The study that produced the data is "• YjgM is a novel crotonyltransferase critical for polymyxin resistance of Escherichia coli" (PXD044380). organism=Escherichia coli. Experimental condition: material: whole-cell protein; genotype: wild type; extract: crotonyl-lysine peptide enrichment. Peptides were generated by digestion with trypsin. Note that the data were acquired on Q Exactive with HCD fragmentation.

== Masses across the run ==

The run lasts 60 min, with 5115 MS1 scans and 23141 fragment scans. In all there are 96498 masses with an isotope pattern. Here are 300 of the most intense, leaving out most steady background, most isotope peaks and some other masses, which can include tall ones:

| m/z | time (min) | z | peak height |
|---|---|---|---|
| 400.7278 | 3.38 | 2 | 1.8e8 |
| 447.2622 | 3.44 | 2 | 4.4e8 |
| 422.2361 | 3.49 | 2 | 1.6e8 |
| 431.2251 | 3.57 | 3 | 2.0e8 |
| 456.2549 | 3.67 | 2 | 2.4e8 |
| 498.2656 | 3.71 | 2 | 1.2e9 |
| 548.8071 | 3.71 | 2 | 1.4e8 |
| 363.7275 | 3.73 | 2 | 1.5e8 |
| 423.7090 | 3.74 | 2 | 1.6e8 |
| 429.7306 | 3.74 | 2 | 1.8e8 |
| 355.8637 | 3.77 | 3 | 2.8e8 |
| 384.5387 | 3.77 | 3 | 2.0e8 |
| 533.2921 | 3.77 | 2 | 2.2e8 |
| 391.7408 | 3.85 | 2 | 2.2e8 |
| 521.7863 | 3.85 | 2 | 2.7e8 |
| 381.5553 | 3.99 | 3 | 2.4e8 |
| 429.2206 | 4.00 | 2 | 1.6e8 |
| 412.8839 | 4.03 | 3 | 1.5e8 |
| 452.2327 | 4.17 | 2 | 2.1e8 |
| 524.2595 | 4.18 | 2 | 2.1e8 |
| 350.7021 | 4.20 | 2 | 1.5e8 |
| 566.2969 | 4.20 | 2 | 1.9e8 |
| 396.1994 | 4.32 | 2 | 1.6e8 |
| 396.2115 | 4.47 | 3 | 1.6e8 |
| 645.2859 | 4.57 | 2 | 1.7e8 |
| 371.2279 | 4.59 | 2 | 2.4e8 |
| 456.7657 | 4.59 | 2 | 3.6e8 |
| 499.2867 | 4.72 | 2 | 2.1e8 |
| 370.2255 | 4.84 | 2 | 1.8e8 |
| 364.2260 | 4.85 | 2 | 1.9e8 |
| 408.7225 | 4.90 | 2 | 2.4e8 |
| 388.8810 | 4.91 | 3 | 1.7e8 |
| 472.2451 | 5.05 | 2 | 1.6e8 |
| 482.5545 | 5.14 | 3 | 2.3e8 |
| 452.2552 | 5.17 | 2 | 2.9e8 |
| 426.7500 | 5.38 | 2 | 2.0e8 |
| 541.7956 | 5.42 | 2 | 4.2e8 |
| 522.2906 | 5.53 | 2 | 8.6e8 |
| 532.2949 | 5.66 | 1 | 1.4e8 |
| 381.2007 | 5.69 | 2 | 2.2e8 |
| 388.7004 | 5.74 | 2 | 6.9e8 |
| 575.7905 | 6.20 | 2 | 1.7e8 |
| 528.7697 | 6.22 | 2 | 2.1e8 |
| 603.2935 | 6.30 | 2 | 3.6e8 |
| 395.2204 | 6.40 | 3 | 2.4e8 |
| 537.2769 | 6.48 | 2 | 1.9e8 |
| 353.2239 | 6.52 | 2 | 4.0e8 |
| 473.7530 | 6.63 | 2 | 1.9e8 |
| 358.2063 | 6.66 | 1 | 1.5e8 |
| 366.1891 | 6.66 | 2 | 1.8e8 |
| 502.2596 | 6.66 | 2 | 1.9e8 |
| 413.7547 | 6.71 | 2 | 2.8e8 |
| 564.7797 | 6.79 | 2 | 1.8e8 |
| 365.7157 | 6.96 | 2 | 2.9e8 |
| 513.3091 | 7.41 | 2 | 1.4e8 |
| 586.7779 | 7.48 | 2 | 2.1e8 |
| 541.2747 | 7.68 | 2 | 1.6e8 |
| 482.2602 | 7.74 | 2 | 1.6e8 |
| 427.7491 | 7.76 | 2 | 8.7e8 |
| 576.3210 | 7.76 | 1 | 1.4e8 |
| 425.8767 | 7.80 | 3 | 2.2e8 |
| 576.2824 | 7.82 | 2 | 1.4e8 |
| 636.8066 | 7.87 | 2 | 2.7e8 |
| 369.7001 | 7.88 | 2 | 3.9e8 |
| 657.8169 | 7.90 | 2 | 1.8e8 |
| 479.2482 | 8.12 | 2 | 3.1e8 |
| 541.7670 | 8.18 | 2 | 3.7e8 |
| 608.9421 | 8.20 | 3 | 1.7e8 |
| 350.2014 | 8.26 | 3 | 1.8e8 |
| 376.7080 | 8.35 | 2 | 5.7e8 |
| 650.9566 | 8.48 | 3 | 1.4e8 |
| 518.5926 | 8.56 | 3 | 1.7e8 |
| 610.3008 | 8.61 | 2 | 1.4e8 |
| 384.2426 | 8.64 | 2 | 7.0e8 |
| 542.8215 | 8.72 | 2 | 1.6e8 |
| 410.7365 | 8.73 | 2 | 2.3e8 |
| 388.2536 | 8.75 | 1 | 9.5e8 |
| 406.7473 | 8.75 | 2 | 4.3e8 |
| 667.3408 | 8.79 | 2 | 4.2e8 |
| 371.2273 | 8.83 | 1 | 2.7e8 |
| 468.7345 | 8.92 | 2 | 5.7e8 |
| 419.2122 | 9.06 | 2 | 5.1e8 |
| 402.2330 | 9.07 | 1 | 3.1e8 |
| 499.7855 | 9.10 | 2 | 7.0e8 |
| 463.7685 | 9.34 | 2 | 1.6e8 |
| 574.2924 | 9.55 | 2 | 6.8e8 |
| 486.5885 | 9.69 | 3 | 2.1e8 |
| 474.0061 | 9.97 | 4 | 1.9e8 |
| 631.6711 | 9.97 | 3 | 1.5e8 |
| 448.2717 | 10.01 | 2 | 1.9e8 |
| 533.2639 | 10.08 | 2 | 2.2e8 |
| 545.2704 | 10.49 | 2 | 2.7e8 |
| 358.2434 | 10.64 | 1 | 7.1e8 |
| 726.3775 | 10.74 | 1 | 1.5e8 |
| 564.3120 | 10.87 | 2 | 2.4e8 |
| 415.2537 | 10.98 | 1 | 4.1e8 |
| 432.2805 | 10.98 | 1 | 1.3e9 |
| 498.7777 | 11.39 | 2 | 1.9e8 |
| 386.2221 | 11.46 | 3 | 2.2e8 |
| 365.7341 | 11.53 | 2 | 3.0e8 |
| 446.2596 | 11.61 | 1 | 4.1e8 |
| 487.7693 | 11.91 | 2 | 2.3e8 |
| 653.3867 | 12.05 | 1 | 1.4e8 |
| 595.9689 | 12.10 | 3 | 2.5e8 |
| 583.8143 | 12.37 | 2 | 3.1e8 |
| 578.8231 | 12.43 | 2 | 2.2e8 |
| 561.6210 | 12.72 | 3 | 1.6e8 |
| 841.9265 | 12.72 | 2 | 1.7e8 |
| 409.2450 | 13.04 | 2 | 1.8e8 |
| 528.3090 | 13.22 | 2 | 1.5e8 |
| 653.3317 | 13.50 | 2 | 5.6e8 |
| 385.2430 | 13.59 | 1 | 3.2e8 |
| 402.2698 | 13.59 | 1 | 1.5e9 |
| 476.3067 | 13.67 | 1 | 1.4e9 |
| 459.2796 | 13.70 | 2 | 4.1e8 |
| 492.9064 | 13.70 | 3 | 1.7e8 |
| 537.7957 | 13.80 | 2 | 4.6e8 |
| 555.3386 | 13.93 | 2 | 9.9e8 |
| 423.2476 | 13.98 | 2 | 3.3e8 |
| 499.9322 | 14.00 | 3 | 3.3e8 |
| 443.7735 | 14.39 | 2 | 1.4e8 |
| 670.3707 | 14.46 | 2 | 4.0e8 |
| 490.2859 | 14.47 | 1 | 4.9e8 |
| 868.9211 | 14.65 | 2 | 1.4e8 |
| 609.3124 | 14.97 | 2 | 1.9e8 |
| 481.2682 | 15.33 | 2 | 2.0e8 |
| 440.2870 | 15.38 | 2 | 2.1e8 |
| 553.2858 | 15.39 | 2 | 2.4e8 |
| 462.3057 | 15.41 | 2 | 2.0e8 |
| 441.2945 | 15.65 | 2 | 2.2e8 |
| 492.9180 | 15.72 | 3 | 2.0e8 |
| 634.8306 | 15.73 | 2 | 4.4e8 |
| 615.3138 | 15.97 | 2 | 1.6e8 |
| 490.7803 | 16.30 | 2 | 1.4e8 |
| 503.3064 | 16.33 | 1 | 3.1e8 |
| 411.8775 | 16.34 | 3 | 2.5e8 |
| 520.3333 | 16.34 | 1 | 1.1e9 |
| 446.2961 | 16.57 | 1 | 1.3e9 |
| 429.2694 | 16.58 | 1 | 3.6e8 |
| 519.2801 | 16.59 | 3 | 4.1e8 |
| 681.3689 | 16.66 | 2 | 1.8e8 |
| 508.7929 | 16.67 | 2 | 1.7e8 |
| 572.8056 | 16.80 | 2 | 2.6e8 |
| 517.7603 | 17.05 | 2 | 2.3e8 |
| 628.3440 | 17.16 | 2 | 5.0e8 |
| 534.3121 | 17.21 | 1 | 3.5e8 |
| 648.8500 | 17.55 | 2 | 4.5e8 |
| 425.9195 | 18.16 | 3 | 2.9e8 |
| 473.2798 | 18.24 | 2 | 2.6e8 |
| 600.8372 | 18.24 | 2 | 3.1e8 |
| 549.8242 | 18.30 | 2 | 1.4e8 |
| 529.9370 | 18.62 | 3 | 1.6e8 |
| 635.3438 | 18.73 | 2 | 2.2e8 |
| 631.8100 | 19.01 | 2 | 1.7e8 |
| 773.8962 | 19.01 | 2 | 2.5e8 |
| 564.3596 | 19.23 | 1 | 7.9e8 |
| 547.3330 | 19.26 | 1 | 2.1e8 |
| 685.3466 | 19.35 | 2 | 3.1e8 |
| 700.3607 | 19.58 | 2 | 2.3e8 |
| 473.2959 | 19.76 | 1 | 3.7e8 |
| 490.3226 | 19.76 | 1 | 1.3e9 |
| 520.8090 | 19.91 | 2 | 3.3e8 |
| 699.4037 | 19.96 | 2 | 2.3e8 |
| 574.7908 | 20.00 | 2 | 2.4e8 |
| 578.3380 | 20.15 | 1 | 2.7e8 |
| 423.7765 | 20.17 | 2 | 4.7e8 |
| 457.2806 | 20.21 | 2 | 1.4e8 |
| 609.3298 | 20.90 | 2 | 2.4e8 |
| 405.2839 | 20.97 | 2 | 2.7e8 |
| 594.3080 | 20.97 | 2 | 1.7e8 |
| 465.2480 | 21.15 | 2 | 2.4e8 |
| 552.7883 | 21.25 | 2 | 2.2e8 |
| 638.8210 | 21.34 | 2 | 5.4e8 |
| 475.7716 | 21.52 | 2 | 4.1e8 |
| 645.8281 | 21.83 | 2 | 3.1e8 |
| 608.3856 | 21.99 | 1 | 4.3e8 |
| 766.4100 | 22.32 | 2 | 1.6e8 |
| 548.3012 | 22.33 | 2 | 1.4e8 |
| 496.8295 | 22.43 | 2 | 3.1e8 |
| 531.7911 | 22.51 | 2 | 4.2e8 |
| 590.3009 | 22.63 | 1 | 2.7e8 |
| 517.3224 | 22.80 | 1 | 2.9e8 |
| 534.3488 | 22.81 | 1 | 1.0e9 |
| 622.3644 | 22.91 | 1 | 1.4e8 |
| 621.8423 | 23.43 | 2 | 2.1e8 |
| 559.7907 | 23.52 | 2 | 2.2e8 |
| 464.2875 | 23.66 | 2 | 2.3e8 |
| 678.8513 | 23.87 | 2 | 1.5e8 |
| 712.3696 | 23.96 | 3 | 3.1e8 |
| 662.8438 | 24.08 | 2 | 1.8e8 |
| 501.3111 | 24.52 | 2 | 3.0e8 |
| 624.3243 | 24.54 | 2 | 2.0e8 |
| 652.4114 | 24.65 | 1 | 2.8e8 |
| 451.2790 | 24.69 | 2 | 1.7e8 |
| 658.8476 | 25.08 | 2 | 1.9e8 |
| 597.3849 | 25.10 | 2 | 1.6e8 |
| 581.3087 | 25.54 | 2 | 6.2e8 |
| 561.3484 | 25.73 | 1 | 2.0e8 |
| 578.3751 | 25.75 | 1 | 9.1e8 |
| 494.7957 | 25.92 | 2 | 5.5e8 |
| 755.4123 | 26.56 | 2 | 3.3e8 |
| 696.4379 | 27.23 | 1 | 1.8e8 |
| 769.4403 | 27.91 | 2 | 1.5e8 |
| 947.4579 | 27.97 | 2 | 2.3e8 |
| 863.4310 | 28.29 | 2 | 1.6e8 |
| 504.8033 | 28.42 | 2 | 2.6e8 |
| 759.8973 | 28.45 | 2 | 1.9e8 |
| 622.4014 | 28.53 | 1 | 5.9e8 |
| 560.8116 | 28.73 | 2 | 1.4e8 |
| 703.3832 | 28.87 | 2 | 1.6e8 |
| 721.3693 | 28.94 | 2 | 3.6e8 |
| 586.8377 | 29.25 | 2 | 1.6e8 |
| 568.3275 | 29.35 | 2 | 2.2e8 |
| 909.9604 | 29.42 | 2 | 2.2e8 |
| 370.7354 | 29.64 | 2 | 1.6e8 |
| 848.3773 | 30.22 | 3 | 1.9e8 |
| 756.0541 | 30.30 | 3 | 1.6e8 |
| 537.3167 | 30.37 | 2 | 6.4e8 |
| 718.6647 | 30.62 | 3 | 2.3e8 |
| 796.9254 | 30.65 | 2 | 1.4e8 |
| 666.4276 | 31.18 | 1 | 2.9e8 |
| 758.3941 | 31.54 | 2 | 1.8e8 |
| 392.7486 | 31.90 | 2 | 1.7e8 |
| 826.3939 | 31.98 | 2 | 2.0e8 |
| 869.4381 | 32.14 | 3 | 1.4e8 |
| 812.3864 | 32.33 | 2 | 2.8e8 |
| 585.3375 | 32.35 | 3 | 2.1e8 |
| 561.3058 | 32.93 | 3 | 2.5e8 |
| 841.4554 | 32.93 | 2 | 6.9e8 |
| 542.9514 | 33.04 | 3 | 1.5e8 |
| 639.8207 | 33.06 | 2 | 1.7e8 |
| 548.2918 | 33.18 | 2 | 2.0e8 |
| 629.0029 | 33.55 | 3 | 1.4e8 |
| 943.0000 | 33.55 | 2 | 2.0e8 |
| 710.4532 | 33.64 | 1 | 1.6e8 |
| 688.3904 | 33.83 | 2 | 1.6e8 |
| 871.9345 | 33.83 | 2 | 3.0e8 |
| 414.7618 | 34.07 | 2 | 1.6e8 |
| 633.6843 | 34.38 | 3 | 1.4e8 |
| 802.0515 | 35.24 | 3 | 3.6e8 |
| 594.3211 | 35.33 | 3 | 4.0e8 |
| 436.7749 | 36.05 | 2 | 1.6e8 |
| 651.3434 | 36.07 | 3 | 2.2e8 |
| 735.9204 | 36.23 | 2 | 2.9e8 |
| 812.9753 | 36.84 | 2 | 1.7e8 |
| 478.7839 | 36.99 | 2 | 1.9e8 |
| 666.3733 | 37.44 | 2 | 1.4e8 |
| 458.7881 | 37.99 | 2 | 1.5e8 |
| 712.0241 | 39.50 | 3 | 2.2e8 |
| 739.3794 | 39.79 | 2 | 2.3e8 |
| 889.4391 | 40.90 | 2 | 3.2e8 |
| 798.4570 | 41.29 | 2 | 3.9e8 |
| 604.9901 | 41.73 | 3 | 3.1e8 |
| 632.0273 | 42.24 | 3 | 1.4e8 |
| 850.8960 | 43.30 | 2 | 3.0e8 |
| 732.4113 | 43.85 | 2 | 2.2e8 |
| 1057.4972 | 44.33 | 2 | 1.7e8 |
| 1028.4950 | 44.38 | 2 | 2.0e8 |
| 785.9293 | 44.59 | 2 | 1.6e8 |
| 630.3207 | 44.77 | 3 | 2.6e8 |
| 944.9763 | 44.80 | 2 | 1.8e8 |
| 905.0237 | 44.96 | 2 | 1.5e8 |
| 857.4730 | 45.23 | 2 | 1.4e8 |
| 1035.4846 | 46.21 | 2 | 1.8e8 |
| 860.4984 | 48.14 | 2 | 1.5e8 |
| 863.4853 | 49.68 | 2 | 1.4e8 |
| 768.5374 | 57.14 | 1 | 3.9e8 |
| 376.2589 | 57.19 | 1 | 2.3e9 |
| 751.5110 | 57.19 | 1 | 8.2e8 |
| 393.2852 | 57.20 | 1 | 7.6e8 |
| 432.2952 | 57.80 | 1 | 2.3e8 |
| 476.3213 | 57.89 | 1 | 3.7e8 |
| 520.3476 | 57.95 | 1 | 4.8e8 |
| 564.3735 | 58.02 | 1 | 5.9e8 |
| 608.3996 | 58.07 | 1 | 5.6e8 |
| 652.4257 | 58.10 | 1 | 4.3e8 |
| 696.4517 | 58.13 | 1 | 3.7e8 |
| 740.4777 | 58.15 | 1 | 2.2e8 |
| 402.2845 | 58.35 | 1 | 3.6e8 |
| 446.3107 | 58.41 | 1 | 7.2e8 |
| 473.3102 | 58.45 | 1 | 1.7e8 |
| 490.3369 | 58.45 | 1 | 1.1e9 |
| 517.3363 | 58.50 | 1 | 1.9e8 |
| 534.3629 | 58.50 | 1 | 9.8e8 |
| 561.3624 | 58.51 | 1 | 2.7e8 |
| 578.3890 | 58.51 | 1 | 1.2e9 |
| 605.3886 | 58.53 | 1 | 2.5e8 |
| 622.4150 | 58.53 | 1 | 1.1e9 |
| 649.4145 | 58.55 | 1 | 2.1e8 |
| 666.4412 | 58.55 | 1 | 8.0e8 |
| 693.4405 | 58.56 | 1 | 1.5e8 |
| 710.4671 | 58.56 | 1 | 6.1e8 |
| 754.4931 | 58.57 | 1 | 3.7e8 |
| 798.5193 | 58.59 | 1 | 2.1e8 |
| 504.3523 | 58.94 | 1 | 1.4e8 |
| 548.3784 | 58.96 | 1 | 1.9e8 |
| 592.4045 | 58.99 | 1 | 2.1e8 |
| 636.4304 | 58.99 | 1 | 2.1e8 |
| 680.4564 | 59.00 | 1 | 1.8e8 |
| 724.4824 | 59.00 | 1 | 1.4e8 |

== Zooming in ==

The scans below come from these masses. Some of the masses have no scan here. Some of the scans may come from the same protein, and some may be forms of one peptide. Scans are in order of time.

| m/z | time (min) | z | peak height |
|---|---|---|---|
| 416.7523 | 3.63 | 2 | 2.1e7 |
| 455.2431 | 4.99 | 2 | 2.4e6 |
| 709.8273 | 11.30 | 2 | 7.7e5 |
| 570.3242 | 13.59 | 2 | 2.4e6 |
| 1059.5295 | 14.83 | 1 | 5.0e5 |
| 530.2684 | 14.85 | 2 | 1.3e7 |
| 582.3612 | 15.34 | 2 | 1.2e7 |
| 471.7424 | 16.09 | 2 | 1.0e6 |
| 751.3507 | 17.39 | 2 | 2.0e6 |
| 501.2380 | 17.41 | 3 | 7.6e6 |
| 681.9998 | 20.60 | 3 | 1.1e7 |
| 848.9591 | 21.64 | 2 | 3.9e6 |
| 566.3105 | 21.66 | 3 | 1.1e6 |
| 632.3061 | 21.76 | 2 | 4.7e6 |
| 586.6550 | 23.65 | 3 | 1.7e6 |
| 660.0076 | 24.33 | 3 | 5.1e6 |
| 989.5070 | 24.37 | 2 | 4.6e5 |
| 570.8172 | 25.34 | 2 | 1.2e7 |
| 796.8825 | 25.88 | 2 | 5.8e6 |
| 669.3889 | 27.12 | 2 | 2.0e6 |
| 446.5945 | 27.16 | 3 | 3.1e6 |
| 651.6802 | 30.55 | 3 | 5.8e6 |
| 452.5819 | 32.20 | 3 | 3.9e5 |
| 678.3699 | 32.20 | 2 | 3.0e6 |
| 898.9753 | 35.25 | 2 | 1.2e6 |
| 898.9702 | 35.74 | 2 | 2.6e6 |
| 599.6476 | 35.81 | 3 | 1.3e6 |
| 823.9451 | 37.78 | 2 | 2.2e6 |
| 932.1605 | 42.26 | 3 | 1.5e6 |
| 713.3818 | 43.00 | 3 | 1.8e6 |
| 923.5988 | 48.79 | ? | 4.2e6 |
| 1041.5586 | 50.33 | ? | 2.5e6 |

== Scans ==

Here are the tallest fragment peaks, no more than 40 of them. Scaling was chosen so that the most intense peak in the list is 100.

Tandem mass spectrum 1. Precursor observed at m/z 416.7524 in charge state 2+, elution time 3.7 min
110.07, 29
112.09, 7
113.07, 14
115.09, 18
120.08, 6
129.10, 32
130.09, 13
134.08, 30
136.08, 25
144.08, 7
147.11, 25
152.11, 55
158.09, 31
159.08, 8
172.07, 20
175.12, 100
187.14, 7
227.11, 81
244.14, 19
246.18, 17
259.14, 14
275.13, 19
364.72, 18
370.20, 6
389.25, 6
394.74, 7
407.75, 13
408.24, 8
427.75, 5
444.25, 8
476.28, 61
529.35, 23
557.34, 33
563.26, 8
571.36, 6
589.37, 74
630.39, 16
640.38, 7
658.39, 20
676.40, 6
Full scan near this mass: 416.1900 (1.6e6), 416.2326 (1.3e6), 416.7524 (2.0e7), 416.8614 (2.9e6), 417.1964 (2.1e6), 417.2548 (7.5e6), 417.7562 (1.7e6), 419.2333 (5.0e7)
Fragment ions: {"y1 +R": 175.12, "y3 +IT": 389.25, "y4 +S": 476.28, "y5 +I": 589.37, "b2 +SR": 244.14, "b4 +IS": 444.25, "b5 +I": 557.34, "b6 +T": 658.39, "y1-17": 158.09, "y2-17": 259.14, "y5-18": 571.36, "y6-17^2+": 364.72, "b2-17": 227.11, "b6-18": 640.38, "a5": 529.35, "a6": 630.39, "precursor-18^2+": 407.75, "precursor-17^2+": 408.24, "Imm-R-17": 112.09}
Leading candidate: SRISITR
Match confidence: almost certain, 99%

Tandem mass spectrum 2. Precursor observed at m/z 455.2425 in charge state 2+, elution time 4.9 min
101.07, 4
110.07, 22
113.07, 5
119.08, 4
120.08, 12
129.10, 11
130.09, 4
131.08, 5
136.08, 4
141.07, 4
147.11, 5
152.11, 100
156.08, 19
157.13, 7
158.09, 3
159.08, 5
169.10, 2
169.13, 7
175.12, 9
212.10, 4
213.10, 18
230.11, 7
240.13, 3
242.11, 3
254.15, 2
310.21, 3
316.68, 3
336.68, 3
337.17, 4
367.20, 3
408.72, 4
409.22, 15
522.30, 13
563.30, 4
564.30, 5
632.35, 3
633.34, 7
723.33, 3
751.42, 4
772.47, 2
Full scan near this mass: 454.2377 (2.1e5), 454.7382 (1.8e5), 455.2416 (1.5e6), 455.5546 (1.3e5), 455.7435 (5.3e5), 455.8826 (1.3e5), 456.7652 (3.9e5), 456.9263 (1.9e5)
Fragment ions: {"y1 +H": 156.08, "y2 +G": 213.10, "y3 +K[+68.0262]": 409.22, "y4 +L": 522.30, "y6 +TQ": 751.42, "b2 +GT": 159.08, "y5-17": 633.34, "b2-18": 141.07, "b3-18": 242.11, "a2": 131.08, "Imm-Q": 101.07, "Imm-H": 110.07}
Leading candidate: GTTQLK[+68.0262]GH
Match confidence: highly likely, 90%

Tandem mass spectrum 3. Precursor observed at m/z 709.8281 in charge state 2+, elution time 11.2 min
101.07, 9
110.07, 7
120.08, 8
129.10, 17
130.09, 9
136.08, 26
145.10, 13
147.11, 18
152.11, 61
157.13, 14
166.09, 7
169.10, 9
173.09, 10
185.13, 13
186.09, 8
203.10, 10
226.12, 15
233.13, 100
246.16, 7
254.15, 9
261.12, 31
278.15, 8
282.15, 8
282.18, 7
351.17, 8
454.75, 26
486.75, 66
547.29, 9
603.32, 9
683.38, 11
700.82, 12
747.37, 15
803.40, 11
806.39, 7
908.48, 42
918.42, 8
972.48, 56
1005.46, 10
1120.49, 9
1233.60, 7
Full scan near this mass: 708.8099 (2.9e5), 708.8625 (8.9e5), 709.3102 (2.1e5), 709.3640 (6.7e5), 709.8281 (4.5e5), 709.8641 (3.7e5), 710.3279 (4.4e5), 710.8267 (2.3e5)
Fragment ions: {"y1 +K": 147.11, "y2 +M": 278.15, "y4 +K[+68.0262]E": 603.32, "y6 +AE": 803.40, "y7 +D": 918.42, "y8 +S": 1005.46, "y9 +D": 1120.49, "b2 +QG": 186.09, "y1-18": 129.10, "y1-17": 130.09, "y2-17": 261.12, "b3-17": 282.15, "a1": 101.07, "precursor-18^2+": 700.82}
Leading candidate: QGLDSDAEK[+68.0262]EMK
Match confidence: almost certain, 99%

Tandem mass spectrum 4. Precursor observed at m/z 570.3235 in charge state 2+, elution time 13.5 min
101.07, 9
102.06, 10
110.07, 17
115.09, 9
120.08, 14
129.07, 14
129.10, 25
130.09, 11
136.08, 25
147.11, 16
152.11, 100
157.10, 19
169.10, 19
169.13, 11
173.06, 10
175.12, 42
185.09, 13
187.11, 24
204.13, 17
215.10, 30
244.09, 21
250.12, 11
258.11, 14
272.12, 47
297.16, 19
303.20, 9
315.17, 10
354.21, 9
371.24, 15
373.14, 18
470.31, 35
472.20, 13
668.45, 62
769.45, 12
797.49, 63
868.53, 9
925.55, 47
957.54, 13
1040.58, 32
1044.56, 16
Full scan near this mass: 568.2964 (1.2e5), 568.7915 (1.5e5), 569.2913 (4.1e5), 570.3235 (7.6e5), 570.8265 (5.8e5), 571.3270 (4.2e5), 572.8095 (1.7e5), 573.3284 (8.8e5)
Fragment ions: {"y1 +R": 175.12, "y2 +K[+68.0262]": 371.24, "y3 +V": 470.31, "y5 +VV": 668.45, "y6 +E": 797.49, "y7 +A": 868.53, "y8 +G": 925.55, "y9 +D": 1040.58, "b2 +VD": 215.10, "b3 +G": 272.12, "b5 +AE": 472.20, "y2-17": 354.21, "a2": 187.11, "int. GA-28": 101.07, "int. GA": 129.07, "int. DG": 173.06, "int. DGA": 244.09, "int. GAE": 258.11, "int. DGAE": 373.14, "Imm-E": 102.06}
Leading candidate: VDGAEVVVK[+68.0262]R
Match confidence: almost certain, 99%

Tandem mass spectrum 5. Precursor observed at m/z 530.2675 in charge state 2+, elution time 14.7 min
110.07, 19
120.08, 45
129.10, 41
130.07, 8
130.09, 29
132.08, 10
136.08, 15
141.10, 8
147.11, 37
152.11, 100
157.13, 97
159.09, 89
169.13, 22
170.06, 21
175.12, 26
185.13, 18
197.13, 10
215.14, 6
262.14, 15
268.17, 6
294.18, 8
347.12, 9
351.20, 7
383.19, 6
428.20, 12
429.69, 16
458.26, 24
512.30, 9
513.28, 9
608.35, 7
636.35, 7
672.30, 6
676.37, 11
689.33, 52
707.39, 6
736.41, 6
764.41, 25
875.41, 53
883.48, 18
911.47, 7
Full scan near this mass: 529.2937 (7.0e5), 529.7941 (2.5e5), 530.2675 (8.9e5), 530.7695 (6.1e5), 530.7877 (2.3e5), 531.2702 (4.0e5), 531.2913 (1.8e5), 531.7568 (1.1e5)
Fragment ions: {"y1 +K": 147.11, "y2 +D": 262.14, "y3 +K[+68.0262]": 458.26, "y5 +C[+57.0215]A": 689.33, "y6 +W": 875.41, "b2 +AI": 185.13, "y1-18": 129.10, "y1-17": 130.09, "y5-17": 672.30, "y6-17^2+": 429.69, "a2": 157.13, "int. AK[+68.0262]": 268.17, "int. WC[+57.0215]": 347.12, "int. AK[+68.0262]D": 383.19, "int. C[+57.0215]AK[+68.0262]": 428.20, "Imm-W": 159.09}
Leading candidate: AIWC[+57.0215]AK[+68.0262]DK
Match confidence: highly likely, 90%

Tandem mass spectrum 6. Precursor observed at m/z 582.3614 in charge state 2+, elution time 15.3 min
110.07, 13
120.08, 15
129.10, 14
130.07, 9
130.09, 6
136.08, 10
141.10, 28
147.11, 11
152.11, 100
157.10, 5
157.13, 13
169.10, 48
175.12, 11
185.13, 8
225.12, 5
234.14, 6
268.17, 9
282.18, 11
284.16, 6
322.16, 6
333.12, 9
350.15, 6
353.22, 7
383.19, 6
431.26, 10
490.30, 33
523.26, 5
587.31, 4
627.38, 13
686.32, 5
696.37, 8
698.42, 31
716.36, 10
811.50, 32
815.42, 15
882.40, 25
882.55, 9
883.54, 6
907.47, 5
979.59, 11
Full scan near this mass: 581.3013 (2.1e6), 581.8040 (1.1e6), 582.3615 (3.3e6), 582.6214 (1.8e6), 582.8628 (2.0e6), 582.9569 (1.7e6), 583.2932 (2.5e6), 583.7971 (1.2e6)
Fragment ions: {"y1 +K": 147.11, "y4 +GQV": 431.26, "y5 +K[+68.0262]": 627.38, "y6 +A": 698.42, "y7 +I": 811.50, "y9 +PA": 979.59, "y9^2+": 490.30, "b2 +IA": 185.13, "b3 +P": 282.18, "b4 +A": 353.22, "y1-18": 129.10, "y1-17": 130.09, "a2": 157.13}
Leading candidate: IAPAIAK[+68.0262]GQVK
Match confidence: almost certain, 99%

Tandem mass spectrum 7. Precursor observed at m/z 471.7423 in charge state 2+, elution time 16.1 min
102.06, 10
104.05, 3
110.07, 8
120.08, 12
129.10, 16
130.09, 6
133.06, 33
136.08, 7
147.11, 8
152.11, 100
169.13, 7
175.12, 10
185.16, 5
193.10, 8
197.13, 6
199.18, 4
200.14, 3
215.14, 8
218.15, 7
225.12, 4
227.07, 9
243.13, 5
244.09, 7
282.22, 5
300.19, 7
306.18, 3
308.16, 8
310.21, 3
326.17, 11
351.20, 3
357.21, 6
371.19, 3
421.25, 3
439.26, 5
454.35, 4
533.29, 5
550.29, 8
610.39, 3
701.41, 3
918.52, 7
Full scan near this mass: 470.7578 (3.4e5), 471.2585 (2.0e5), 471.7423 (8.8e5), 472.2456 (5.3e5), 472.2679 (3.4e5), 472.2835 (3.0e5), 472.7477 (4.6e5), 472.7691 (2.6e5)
Fragment ions: nothing assigned
Leading candidate: unassigned

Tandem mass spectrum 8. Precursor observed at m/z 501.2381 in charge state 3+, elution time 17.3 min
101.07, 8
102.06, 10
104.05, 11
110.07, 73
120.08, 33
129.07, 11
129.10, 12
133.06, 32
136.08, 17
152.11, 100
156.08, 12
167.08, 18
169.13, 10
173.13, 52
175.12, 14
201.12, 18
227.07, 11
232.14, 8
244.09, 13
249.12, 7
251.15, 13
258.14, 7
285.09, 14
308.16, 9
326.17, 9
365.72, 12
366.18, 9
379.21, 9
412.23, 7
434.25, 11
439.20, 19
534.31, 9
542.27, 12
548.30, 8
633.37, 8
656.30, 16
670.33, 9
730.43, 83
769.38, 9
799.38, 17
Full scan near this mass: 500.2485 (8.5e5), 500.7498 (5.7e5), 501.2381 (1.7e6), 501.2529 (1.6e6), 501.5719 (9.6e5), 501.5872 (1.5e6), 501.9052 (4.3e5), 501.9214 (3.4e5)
Fragment ions: {"y3 +HQK": 412.23, "y5 +DE": 656.30, "y6 +L": 769.38, "y1-18": 129.10, "y2-17": 258.14, "b3-18": 439.20, "a1": 102.06, "Imm-Q": 101.07, "Imm-M": 104.05, "Imm-H": 110.07, "Imm-F": 120.08}
Leading candidate: EMK[+68.0262]EFLDEHQK
Match confidence: highly likely, 90%
Likely also present: SLEQYFGR/2 at m/z 500.25, with y1 175.12, b2 201.12, y2 232.14, y3 379.21, y4 542.27, y5 670.33, y6 799.38

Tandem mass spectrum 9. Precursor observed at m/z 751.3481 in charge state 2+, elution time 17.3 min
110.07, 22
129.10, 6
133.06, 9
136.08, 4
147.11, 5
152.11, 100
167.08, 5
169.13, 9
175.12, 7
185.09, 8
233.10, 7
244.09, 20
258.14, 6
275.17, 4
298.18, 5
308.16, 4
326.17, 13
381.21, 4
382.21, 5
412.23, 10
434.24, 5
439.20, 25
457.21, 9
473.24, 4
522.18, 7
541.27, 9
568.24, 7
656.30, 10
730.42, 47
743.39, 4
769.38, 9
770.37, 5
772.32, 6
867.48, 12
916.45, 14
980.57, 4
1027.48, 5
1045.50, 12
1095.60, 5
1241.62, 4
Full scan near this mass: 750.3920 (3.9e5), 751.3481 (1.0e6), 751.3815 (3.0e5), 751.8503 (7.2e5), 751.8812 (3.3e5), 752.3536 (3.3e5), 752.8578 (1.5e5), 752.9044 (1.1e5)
Same neutral mass as scan 8, at another charge and at about the same time. Recurring here: that scan's y3, y5 and y6.
Fragment ions: {"y1 +K": 147.11, "y2 +Q": 275.17, "y3 +H": 412.23, "y4 +E": 541.27, "y5 +D": 656.30, "y6 +L": 769.38, "y7 +F": 916.45, "y8 +E": 1045.50, "y9 +K[+68.0262]": 1241.62, "b3 +EMK[+68.0262]": 457.21, "y1-18": 129.10, "y2-17": 258.14, "y8-18": 1027.48, "b3-18": 439.20, "b4-18": 568.24, "a2": 233.10, "int. K[+68.0262]EF": 473.24, "Imm-H": 110.07}
Leading candidate: EMK[+68.0262]EFLDEHQK
Match confidence: highly likely, 90%

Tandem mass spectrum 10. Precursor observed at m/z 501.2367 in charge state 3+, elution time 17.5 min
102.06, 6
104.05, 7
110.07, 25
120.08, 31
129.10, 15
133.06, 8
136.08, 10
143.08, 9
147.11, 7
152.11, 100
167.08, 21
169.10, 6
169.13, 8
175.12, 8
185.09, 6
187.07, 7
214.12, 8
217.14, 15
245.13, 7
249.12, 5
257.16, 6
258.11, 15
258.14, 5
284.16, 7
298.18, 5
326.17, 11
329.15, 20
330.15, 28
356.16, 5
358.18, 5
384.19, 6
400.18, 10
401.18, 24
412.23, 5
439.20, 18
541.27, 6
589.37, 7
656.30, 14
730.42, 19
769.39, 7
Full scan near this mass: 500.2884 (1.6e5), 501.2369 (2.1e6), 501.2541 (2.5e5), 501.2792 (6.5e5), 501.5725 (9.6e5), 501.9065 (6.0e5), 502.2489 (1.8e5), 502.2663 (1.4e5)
The same precursor as scan 8 and at about the same time. Recurring here: scan 8's y3, y5 and y6.
Fragment ions: {"y1 +K": 147.11, "y3 +HQ": 412.23, "y4 +E": 541.27, "y5 +D": 656.30, "y6 +L": 769.39, "y1-18": 129.10, "y2-18": 257.16, "y2-17": 258.14, "b3-18": 439.20, "a1": 102.06, "Imm-M": 104.05, "Imm-H": 110.07, "Imm-F": 120.08}
Leading candidate: EMK[+68.0262]EFLDEHQK
Match confidence: almost certain, 99%

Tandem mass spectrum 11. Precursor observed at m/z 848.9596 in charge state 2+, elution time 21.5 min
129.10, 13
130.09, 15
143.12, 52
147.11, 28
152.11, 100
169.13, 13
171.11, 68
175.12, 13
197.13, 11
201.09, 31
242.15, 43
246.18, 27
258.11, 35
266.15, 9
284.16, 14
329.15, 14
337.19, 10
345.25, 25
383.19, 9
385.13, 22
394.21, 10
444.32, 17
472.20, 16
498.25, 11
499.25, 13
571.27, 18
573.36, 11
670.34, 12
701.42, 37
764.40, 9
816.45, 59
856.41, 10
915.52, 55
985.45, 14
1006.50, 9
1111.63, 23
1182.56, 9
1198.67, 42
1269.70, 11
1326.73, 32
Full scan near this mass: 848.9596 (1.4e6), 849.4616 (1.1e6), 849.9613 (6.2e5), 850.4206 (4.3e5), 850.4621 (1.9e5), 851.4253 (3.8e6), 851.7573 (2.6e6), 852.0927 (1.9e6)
Fragment ions: {"y1 +K": 147.11, "y2 +V": 246.18, "y3 +V": 345.25, "y4 +V": 444.32, "y5 +E": 573.36, "y7 +GA": 701.42, "y8 +D": 816.45, "y9 +V": 915.52, "y10 +K[+68.0262]": 1111.63, "y11 +S": 1198.67, "y12 +A": 1269.70, "y13 +G": 1326.73, "b2 +AV": 171.11, "b3 +A": 242.15, "b6 +EGA": 499.25, "y1-18": 129.10, "y1-17": 130.09, "b8-18": 764.40, "b8-17^2+": 383.19, "a2": 143.12, "int. AE": 201.09, "int. AEG": 258.11, "int. SK[+68.0262]-18": 266.15, "int. SK[+68.0262]": 284.16, "int. AEGA": 329.15, "int. SK[+68.0262]VD": 498.25}
Leading candidate: AVAEGASK[+68.0262]VDGAEVVVK
Match confidence: almost certain, 99%

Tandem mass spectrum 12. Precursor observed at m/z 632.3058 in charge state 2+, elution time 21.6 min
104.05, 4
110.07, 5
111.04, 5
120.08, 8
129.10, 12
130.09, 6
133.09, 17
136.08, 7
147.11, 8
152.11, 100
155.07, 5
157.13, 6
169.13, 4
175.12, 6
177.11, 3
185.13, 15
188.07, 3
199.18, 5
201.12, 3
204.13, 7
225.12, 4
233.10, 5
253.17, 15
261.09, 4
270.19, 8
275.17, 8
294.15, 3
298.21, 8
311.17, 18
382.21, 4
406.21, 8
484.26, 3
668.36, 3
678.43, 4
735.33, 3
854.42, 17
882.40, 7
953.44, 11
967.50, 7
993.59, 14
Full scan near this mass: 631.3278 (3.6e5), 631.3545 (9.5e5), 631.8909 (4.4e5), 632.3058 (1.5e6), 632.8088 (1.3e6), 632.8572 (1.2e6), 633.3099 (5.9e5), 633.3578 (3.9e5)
Fragment ions: {"y1 +K": 147.11, "y2 +G": 204.13, "y3 +A": 275.17, "y4 +M": 406.21, "y7 +DDV": 735.33, "y8 +F": 882.40, "y9 +A": 953.44, "b2 +NK[+68.0262]": 311.17, "b3 +A": 382.21, "y1-18": 129.10, "y1-17": 130.09, "b2-17": 294.15, "Imm-M": 104.05, "Imm-F": 120.08}
Leading candidate: NK[+68.0262]AFDDVMAGK
Match confidence: almost certain, 99%

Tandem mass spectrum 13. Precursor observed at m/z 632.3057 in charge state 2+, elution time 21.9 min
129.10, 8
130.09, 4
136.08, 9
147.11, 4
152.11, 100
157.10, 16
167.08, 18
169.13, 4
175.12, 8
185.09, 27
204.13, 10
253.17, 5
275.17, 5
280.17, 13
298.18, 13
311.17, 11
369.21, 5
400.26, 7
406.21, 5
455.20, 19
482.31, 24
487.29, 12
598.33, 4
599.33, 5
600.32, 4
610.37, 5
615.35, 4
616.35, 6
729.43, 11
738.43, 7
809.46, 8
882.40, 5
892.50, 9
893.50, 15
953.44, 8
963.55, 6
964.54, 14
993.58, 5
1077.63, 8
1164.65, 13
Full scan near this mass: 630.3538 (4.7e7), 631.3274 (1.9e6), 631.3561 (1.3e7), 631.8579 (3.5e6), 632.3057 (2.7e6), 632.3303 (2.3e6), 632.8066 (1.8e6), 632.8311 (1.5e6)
The same precursor as scan 12 and at about the same time. Recurring here: scan 12's b2, y1, y2, y3, y4, y8 and y9.
Fragment ions: {"y1 +K": 147.11, "y2 +G": 204.13, "y3 +A": 275.17, "y4 +M": 406.21, "y8": 882.40, "y9 +A": 953.44, "b2 +NK[+68.0262]": 311.17, "y1-18": 129.10, "y1-17": 130.09}
Leading candidate: NK[+68.0262]AFDDVMAGK
Match confidence: highly likely, 90%

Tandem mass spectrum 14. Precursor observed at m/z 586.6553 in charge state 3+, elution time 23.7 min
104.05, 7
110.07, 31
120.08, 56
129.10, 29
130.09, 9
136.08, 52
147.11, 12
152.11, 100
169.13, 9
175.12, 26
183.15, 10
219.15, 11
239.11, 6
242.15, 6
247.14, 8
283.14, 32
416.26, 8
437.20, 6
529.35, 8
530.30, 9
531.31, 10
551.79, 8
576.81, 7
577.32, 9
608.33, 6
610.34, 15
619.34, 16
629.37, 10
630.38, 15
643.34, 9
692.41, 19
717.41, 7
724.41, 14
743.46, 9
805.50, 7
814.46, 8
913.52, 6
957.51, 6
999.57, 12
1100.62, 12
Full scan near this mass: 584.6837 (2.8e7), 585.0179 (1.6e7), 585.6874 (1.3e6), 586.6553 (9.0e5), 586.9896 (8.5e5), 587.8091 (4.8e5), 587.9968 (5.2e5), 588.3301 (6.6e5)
Fragment ions: {"y1 +R": 175.12, "y3 +IQ": 416.26, "y4 +L": 529.35, "y5 +Y": 692.41, "y6 +I": 805.50, "y8 +GH": 999.57, "y9 +T": 1100.62, "y10^2+ +H": 619.34, "y12^2+ +PL": 724.41, "y10-18^2+": 610.34, "a2": 283.14, "int. HT": 239.11, "int. IQ": 242.15, "Imm-H": 110.07, "Imm-F": 120.08, "Imm-Y": 136.08}
Leading candidate: FYPLHTGHIYLIQR
Match confidence: almost certain, 99%

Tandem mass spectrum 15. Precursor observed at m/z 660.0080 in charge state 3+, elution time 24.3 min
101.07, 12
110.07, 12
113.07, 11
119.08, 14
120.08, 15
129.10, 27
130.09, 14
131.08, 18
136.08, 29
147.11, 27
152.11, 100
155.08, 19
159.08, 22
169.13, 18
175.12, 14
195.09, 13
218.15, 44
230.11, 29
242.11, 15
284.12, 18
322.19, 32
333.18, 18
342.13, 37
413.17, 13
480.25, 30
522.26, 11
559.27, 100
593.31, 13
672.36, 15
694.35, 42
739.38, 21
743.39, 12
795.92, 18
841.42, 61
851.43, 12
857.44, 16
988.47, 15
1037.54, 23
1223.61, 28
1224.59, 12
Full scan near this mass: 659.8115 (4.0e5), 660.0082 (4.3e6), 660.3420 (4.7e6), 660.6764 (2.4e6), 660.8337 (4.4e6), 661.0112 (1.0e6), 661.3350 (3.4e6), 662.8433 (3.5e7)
Fragment ions: {"y1 +K": 147.11, "y2 +A": 218.15, "y3 +D": 333.18, "y5 +PE": 559.27, "y6 +L": 672.36, "y7 +A": 743.39, "y8 +N": 857.44, "y9 +M": 988.47, "y11 +HV": 1224.59, "y13^2+ +K[+68.0262]G": 739.38, "y14^2+ +L": 795.92, "b2 +GT": 159.08, "y1-18": 129.10, "y1-17": 130.09, "y15-17^2+": 851.43, "b3-18": 242.11, "a2": 131.08, "int. PED": 342.13, "int. PEDA": 413.17, "Imm-Q": 101.07, "Imm-H": 110.07}
Leading candidate: GTTQLK[+68.0262]GHVMNALPEDAK
Match confidence: almost certain, 99%

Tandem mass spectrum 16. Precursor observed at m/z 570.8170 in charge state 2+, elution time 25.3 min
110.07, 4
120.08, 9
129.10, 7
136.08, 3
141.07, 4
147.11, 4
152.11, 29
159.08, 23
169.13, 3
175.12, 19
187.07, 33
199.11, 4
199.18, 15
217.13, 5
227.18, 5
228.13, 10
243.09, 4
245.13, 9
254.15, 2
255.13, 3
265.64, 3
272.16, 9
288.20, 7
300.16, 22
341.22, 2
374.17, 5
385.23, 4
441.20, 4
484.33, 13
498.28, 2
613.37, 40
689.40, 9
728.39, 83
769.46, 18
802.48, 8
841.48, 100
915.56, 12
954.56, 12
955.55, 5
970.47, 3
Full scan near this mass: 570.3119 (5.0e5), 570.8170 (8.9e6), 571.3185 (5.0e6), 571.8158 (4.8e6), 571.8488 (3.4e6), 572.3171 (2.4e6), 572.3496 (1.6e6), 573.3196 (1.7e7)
Fragment ions: {"y1 +R": 175.12, "y2 +I": 288.20, "y3 +K[+68.0262]": 484.33, "y4 +E": 613.37, "y5 +D": 728.39, "y6 +L": 841.48, "y7 +I": 954.56, "b2 +DA": 187.07, "b3 +I": 300.16, "a2": 159.08, "a3": 272.16, "int. IL-28": 199.18, "int. IL": 227.18, "int. DEK[+68.0262]": 441.20}
Leading candidate: DAILDEK[+68.0262]IR
Match confidence: almost certain, 99%

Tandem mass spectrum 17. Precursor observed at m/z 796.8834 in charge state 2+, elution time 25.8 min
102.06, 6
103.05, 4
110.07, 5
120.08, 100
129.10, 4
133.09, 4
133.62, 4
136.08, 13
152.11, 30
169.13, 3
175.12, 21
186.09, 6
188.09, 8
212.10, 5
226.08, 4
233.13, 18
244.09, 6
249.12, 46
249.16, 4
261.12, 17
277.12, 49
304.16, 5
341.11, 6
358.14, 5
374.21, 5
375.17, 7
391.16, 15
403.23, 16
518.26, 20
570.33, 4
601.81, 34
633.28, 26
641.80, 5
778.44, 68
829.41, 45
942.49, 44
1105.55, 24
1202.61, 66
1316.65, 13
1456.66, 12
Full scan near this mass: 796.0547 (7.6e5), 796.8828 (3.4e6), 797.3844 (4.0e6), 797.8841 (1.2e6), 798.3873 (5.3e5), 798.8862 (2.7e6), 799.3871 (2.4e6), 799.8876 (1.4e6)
Fragment ions: {"y1 +R": 175.12, "y2 +E": 304.16, "y3 +V": 403.23, "y4 +D": 518.26, "y5 +D": 633.28, "y6 +K[+68.0262]": 829.41, "y7 +L": 942.49, "y8 +Y": 1105.55, "y9 +P": 1202.61, "y9^2+": 601.81, "y10 +N": 1316.65, "b2 +FE": 277.12, "b3 +N": 391.16, "a2": 249.12, "int. NP": 212.10, "int. EN-18": 226.08, "int. PY-28": 233.13, "int. EN": 244.09, "int. PY": 261.12, "int. PYL": 374.21, "int. NPY": 375.17, "int. PYLK[+68.0262]": 570.33, "Imm-E": 102.06, "Imm-F": 120.08, "Imm-Y": 136.08}
Leading candidate: FENPYLK[+68.0262]DDVER
Match confidence: almost certain, 99%

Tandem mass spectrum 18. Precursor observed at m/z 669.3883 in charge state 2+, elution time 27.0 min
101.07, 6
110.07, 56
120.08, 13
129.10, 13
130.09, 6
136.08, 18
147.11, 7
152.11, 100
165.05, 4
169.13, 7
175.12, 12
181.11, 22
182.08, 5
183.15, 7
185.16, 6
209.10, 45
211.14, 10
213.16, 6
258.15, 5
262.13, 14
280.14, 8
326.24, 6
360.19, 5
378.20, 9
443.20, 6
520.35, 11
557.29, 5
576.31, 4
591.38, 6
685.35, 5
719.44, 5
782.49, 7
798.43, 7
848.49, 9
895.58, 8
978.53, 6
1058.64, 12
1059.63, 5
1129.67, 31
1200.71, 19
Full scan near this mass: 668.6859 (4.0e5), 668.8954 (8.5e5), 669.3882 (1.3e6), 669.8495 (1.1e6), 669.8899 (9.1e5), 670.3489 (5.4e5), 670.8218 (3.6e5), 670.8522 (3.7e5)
Fragment ions: {"y1 +R": 175.12, "y6": 782.49, "y7 +I": 895.58, "y8 +Y": 1058.64, "y9 +A": 1129.67, "y10 +A": 1200.71, "b2 +HA": 209.10, "b3 +A": 280.14, "b4 +Y": 443.20, "b3-18": 262.13, "a2": 181.11, "Imm-Q": 101.07, "Imm-H": 110.07, "Imm-Y": 136.08}
Leading candidate: HAAYIQK[+68.0262]ILGR
Match confidence: almost certain, 99%

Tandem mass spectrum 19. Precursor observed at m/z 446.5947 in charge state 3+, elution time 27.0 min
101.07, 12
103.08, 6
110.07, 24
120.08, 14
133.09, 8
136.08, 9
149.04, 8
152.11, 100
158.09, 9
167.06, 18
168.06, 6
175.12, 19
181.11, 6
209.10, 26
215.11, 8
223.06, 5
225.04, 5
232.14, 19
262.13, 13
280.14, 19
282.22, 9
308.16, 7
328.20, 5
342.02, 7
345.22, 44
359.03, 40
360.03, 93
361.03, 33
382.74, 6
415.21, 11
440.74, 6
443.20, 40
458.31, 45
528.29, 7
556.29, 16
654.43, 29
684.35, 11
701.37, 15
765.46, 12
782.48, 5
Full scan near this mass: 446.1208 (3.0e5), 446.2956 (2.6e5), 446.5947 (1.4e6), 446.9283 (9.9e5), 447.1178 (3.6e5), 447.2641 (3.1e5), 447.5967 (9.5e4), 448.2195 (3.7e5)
The same neutral mass as scan 18, at another charge and at about the same time. The peaks in common include scan 18's b2, b3, b4, y1 and y6.
Fragment ions: {"y1 +R": 175.12, "y2 +G": 232.14, "y3 +L": 345.22, "y4 +I": 458.31, "y5 +K[+68.0262]": 654.43, "y6 +Q": 782.48, "b2 +HA": 209.10, "b3 +A": 280.14, "b4 +Y": 443.20, "b5 +I": 556.29, "b6 +Q": 684.35, "b7^2+ +K[+68.0262]": 440.74, "y1-17": 158.09, "y2-17": 215.11, "y3-17": 328.20, "y6-17": 765.46, "b3-18": 262.13, "a2": 181.11, "a4": 415.21, "a5": 528.29, "Imm-Q": 101.07, "Imm-H": 110.07, "Imm-Y": 136.08}
Leading candidate: HAAYIQK[+68.0262]ILGR
Match confidence: almost certain, 99%

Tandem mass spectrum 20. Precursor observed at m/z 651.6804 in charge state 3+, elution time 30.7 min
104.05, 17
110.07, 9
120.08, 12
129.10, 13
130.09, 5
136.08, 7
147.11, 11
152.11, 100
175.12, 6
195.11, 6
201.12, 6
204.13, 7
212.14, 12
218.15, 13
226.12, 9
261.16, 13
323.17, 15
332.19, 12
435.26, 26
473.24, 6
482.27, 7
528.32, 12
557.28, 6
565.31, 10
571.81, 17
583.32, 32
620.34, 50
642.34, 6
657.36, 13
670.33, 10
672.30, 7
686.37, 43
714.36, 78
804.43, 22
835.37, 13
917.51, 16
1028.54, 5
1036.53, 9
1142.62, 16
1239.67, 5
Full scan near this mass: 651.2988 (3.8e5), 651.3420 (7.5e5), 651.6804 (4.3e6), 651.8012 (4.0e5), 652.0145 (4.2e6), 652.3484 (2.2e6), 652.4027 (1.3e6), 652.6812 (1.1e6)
Fragment ions: {"y1 +K": 147.11, "y2 +G": 204.13, "y3 +G": 261.16, "y4 +A": 332.19, "y5 +K[+68.0262]": 528.32, "y6 +E": 657.36, "y7 +F": 804.43, "y8 +L": 917.51, "y10 +PQ": 1142.62, "y10^2+": 571.81, "y11 +P": 1239.67, "y11^2+": 620.34, "b4": 482.27, "b5 +T": 583.32, "b6 +M": 714.36, "b9 +PPQ": 1036.53, "y1-18": 129.10, "y1-17": 130.09, "y9-17": 1028.54, "b2-17^2+": 120.08, "b5-18": 565.31, "a6": 686.37, "int. PP": 195.11, "int. PQ": 226.12, "int. PPQ": 323.17, "int. FEK[+68.0262]": 473.24, "Imm-M": 104.05}
Leading candidate: RVPETMPPQLFEK[+68.0262]AGGK
Match confidence: almost certain, 99%

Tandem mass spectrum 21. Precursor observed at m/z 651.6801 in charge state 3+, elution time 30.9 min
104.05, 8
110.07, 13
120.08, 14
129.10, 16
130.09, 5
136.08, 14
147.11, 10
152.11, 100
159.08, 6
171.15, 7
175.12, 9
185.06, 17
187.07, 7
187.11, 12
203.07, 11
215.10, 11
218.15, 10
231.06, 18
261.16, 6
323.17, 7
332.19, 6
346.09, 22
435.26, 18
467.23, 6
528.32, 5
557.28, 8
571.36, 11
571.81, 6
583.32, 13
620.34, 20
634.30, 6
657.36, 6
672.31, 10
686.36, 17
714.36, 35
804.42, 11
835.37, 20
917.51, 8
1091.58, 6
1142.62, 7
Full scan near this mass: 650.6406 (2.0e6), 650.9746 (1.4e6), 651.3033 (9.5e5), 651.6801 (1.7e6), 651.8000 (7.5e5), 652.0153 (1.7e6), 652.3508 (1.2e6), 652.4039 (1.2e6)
The same precursor as scan 20 and at about the same time. The peaks in common include that scan's y4, y5, y6, y7, y8, y10, y10^2+ and y11^2+.
Fragment ions: {"y1 +K": 147.11, "y3 +GG": 261.16, "y4 +A": 332.19, "y5 +K[+68.0262]": 528.32, "y6 +E": 657.36, "y7 +F": 804.42, "y8 +L": 917.51, "y10 +PQ": 1142.62, "y10^2+": 571.81, "y11^2+ +P": 620.34, "b5": 583.32, "b6 +M": 714.36, "y1-18": 129.10, "y1-17": 130.09, "y2-17": 187.11, "b2-17^2+": 120.08, "int. PPQ": 323.17, "Imm-M": 104.05}
Leading candidate: RVPETMPPQLFEK[+68.0262]AGGK
Match confidence: almost certain, 99%

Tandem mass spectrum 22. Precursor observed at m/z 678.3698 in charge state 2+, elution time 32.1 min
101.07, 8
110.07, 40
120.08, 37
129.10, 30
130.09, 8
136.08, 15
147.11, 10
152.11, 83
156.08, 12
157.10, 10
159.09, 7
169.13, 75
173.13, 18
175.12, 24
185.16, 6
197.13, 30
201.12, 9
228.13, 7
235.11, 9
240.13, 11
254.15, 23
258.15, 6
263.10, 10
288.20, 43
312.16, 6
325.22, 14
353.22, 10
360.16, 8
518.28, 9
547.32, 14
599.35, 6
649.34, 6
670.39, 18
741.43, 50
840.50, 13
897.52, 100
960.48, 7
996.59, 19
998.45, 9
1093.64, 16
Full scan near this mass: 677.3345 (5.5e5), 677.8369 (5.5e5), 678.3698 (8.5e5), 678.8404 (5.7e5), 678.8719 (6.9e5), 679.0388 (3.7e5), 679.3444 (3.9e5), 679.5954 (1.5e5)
Fragment ions: {"y1 +R": 175.12, "y2 +L": 288.20, "y4 +K[+68.0262]D": 599.35, "y5 +A": 670.39, "y6 +A": 741.43, "y7 +V": 840.50, "y8 +G": 897.52, "y9 +V": 996.59, "y10 +P": 1093.64, "y10^2+": 547.32, "b2 +FD": 263.10, "b3 +P": 360.16, "a2": 235.11, "int. VG-28": 129.10, "int. VG": 157.10, "int. PV-28": 169.13, "int. PV": 197.13, "int. GVA": 228.13, "int. PVG": 254.15, "int. K[+68.0262]D": 312.16, "int. PVGV": 353.22, "Imm-F": 120.08}
Leading candidate: FDPVGVAAK[+68.0262]DLR
Match confidence: almost certain, 99%

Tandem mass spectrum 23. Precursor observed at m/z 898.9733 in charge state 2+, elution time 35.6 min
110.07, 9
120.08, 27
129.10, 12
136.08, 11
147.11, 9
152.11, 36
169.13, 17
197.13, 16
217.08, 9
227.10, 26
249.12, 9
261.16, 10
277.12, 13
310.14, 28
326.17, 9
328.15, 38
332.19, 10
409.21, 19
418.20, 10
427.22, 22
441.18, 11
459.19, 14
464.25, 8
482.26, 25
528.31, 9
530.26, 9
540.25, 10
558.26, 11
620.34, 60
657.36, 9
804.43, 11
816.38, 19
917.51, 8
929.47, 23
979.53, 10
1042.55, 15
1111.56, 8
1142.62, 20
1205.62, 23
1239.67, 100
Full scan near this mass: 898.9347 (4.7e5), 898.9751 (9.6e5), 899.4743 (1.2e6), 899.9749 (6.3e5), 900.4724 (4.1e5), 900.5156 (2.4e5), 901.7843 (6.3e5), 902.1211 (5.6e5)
Relative to scan 21, the neutral mass is about 156.09 Da lighter. The peaks in common include scan 21's y3, y4, y5, y6, y7, y8, y10 and y11^2+. Shifted by that mass: that scan's b6 to 558.26 (b5 here).
Fragment ions: {"y1 +K": 147.11, "y3 +GG": 261.16, "y4 +A": 332.19, "y5 +K[+68.0262]": 528.31, "y6 +E": 657.36, "y7 +F": 804.43, "y8 +L": 917.51, "y10 +PQ": 1142.62, "y11 +P": 1239.67, "y11^2+": 620.34, "b2 +VP": 197.13, "b3 +E": 326.17, "b4 +T": 427.22, "b5 +M": 558.26, "y1-18": 129.10, "b4-18": 409.21, "b5-18": 540.25, "a2": 169.13, "a5": 530.26, "int. PE": 227.10, "int. FE-28": 249.12, "int. FE": 277.12, "int. PET-18": 310.14, "int. PET": 328.15, "int. PETM": 459.19, "Imm-F": 120.08}
Leading candidate: VPETMPPQLFEK[+68.0262]AGGK
Match confidence: highly likely, 90%

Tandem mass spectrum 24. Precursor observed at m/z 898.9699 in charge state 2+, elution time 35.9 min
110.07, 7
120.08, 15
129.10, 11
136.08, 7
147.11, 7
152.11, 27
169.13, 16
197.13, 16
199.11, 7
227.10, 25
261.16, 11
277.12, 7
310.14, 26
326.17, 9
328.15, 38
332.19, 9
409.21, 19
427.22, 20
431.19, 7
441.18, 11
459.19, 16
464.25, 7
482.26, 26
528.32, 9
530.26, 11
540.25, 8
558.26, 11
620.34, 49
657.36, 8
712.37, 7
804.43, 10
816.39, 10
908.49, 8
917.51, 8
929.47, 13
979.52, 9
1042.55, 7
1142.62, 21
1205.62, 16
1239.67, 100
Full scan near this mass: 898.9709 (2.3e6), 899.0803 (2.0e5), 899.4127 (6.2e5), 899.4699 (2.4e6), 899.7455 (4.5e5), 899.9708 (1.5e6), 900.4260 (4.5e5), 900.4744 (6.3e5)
Same precursor as scan 23 and at about the same time. Shared peaks include scan 23's y4, y5, y6, y7, y8, y10, y11 and y11^2+.
Fragment ions: {"y1 +K": 147.11, "y3 +GG": 261.16, "y4 +A": 332.19, "y5 +K[+68.0262]": 528.32, "y6 +E": 657.36, "y7 +F": 804.43, "y8 +L": 917.51, "y10 +PQ": 1142.62, "y11 +P": 1239.67, "y11^2+": 620.34, "b2 +VP": 197.13, "b3 +E": 326.17, "b4 +T": 427.22, "b5 +M": 558.26, "y1-18": 129.10, "b4-18": 409.21, "b5-18": 540.25, "a2": 169.13, "a5": 530.26, "int. PE-28": 199.11, "int. PE": 227.10, "int. FE": 277.12, "int. PET-18": 310.14, "int. PET": 328.15, "int. PETM": 459.19, "int. PPQLFE": 712.37, "Imm-F": 120.08}
Leading candidate: VPETMPPQLFEK[+68.0262]AGGK
Match confidence: almost certain, 99%

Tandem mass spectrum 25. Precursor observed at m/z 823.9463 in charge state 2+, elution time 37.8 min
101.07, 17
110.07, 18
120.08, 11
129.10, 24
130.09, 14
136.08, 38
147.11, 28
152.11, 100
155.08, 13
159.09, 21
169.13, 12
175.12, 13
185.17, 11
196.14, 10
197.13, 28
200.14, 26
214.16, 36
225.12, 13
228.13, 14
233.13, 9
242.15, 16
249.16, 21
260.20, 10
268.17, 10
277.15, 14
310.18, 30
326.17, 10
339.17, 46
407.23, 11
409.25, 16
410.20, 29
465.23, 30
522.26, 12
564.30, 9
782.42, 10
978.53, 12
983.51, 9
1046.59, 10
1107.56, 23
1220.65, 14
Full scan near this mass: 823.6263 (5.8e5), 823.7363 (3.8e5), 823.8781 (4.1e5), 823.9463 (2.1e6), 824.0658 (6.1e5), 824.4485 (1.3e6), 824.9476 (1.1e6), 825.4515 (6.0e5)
Fragment ions: {"y1 +K": 147.11, "y2 +Y": 310.18, "y3 +V": 409.25, "y6 +EMI": 782.42, "y7 +K[+68.0262]": 978.53, "y8 +E": 1107.56, "y9 +L": 1220.65, "b2 +QL": 242.15, "y1-18": 129.10, "y1-17": 130.09, "b2-17": 225.12, "b3-17": 339.17, "b4-17": 410.20, "a1": 101.07, "a2": 214.16, "int. LN-28": 200.14, "int. LN": 228.13, "int. EK[+68.0262]": 326.17, "Imm-Y": 136.08}
Leading candidate: QLNALEK[+68.0262]EMIVYK
Match confidence: almost certain, 99%

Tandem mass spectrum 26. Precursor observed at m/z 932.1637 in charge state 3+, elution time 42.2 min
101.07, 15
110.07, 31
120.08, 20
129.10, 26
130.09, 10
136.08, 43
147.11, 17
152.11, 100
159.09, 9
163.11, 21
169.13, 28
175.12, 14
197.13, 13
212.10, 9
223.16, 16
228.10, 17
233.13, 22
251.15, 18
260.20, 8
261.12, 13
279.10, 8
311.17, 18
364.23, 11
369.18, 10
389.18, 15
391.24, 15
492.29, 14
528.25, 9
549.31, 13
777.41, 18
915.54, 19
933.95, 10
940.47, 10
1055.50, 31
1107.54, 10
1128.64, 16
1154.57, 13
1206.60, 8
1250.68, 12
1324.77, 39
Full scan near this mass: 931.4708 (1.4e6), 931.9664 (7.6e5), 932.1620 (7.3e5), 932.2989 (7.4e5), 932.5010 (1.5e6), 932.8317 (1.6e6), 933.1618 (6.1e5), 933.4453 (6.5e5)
Fragment ions: {"y1 +K": 147.11, "y2 +L": 260.20, "y7": 915.54, "y9 +NV": 1128.64, "y11 +PV": 1324.77, "b2 +HI": 251.15, "b3 +I": 364.23, "b4 +Q": 492.29, "b5 +G": 549.31, "b7 +PM": 777.41, "b8 +Y": 940.47, "b9 +D": 1055.50, "b9^2+": 528.25, "b10 +V": 1154.57, "y1-18": 129.10, "y1-17": 130.09, "a2": 223.16, "int. PV-28": 169.13, "int. PV": 197.13, "int. YD": 279.10, "int. NK[+68.0262]": 311.17, "Imm-Q": 101.07, "Imm-H": 110.07, "Imm-Y": 136.08}
Leading candidate: HIIQGPMYDVSGTAPVNVTNK[+68.0262]MLLK
Match confidence: almost certain, 99%

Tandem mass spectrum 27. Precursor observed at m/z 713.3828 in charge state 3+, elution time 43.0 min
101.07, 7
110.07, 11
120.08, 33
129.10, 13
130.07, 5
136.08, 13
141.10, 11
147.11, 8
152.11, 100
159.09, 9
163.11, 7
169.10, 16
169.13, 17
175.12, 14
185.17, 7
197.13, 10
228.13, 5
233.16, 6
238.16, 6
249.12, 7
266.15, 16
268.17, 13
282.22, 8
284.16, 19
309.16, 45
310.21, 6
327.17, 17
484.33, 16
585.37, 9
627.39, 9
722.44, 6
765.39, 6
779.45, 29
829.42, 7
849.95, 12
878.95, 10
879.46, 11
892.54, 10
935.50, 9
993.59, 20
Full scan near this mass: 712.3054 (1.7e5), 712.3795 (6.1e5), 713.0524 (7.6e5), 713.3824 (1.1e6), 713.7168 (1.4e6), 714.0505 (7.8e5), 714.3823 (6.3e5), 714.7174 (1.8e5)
Fragment ions: nothing assigned
Leading candidate: unassigned

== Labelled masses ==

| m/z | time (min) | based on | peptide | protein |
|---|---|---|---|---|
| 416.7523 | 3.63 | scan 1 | SRISITR | - |
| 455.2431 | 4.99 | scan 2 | GTTQLK[+68.0262]GH | mtlD |
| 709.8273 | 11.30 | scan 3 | QGLDSDAEK[+68.0262]EMK | dsbC |
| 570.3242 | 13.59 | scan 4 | VDGAEVVVK[+68.0262]R | wrbA (or a close relative) |
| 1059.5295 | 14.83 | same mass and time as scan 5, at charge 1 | AIWC[+57.0215]AK[+68.0262]DK | dsbC |
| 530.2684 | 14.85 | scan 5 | AIWC[+57.0215]AK[+68.0262]DK | dsbC |
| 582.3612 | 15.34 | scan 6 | IAPAIAK[+68.0262]GQVK | mtlD |
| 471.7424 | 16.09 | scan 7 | unknown | - |
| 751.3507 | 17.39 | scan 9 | EMK[+68.0262]EFLDEHQK | dsbC |
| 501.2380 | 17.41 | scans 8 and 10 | EMK[+68.0262]EFLDEHQK | dsbC |
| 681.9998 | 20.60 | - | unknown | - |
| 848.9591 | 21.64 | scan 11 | AVAEGASK[+68.0262]VDGAEVVVK | wrbA (or a close relative) |
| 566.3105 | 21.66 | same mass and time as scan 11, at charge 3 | AVAEGASK[+68.0262]VDGAEVVVK | wrbA (or a close relative) |
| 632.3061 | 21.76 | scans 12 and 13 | NK[+68.0262]AFDDVMAGK | dsbC |
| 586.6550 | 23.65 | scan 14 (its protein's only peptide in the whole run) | FYPLHTGHIYLIQR | nadR (rests on one peptide) |
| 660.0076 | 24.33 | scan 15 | GTTQLK[+68.0262]GHVMNALPEDAK | mtlD |
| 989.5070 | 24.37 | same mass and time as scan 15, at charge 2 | GTTQLK[+68.0262]GHVMNALPEDAK | mtlD |
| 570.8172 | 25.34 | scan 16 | DAILDEK[+68.0262]IR | mtlD |
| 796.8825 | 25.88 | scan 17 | FENPYLK[+68.0262]DDVER | mtlD |
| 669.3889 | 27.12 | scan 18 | HAAYIQK[+68.0262]ILGR | mtlD |
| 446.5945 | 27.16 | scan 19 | HAAYIQK[+68.0262]ILGR | mtlD |
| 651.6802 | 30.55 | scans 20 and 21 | RVPETMPPQLFEK[+68.0262]AGGK | wrbA |
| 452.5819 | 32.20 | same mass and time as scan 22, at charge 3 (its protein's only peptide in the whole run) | FDPVGVAAK[+68.0262]DLR | rpoN (rests on one peptide) |
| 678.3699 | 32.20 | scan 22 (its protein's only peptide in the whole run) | FDPVGVAAK[+68.0262]DLR | rpoN (rests on one peptide) |
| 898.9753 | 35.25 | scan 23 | VPETMPPQLFEK[+68.0262]AGGK | wrbA |
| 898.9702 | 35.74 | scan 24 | VPETMPPQLFEK[+68.0262]AGGK | wrbA |
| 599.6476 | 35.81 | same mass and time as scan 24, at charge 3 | VPETMPPQLFEK[+68.0262]AGGK | wrbA |
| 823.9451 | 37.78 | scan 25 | QLNALEK[+68.0262]EMIVYK | dsbC |
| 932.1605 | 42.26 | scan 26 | HIIQGPMYDVSGTAPVNVTNK[+68.0262]MLLK | dsbC |
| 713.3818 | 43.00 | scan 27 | unknown | - |
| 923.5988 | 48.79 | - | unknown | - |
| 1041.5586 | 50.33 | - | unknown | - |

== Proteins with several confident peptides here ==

- Scans 2, 6, 15, 16, 17, 18 and 19: 6 peptides of Mannitol-1-phosphate 5-dehydrogenase (mtlD, P09424). These scans cover residues 95-105, 126-143, 237-245 and 270-292 of its 382 residues.
- Scans 3, 5, 8, 9, 10, 12, 13, 25 and 26: 6 peptides of Thiol:disulfide interchange protein DsbC (dsbC, P0AEG7). These scans cover residues 65-102, 146-176 and 221-231 of its 236 residues.
- Scans 4, 11, 20, 21, 23 and 24: 4 peptides of NAD(P)H dehydrogenase (quinone) (wrbA, P0A8G6). These scans cover residues 21-54 of its 198 residues. 2 of the peptides could also come from a close relative.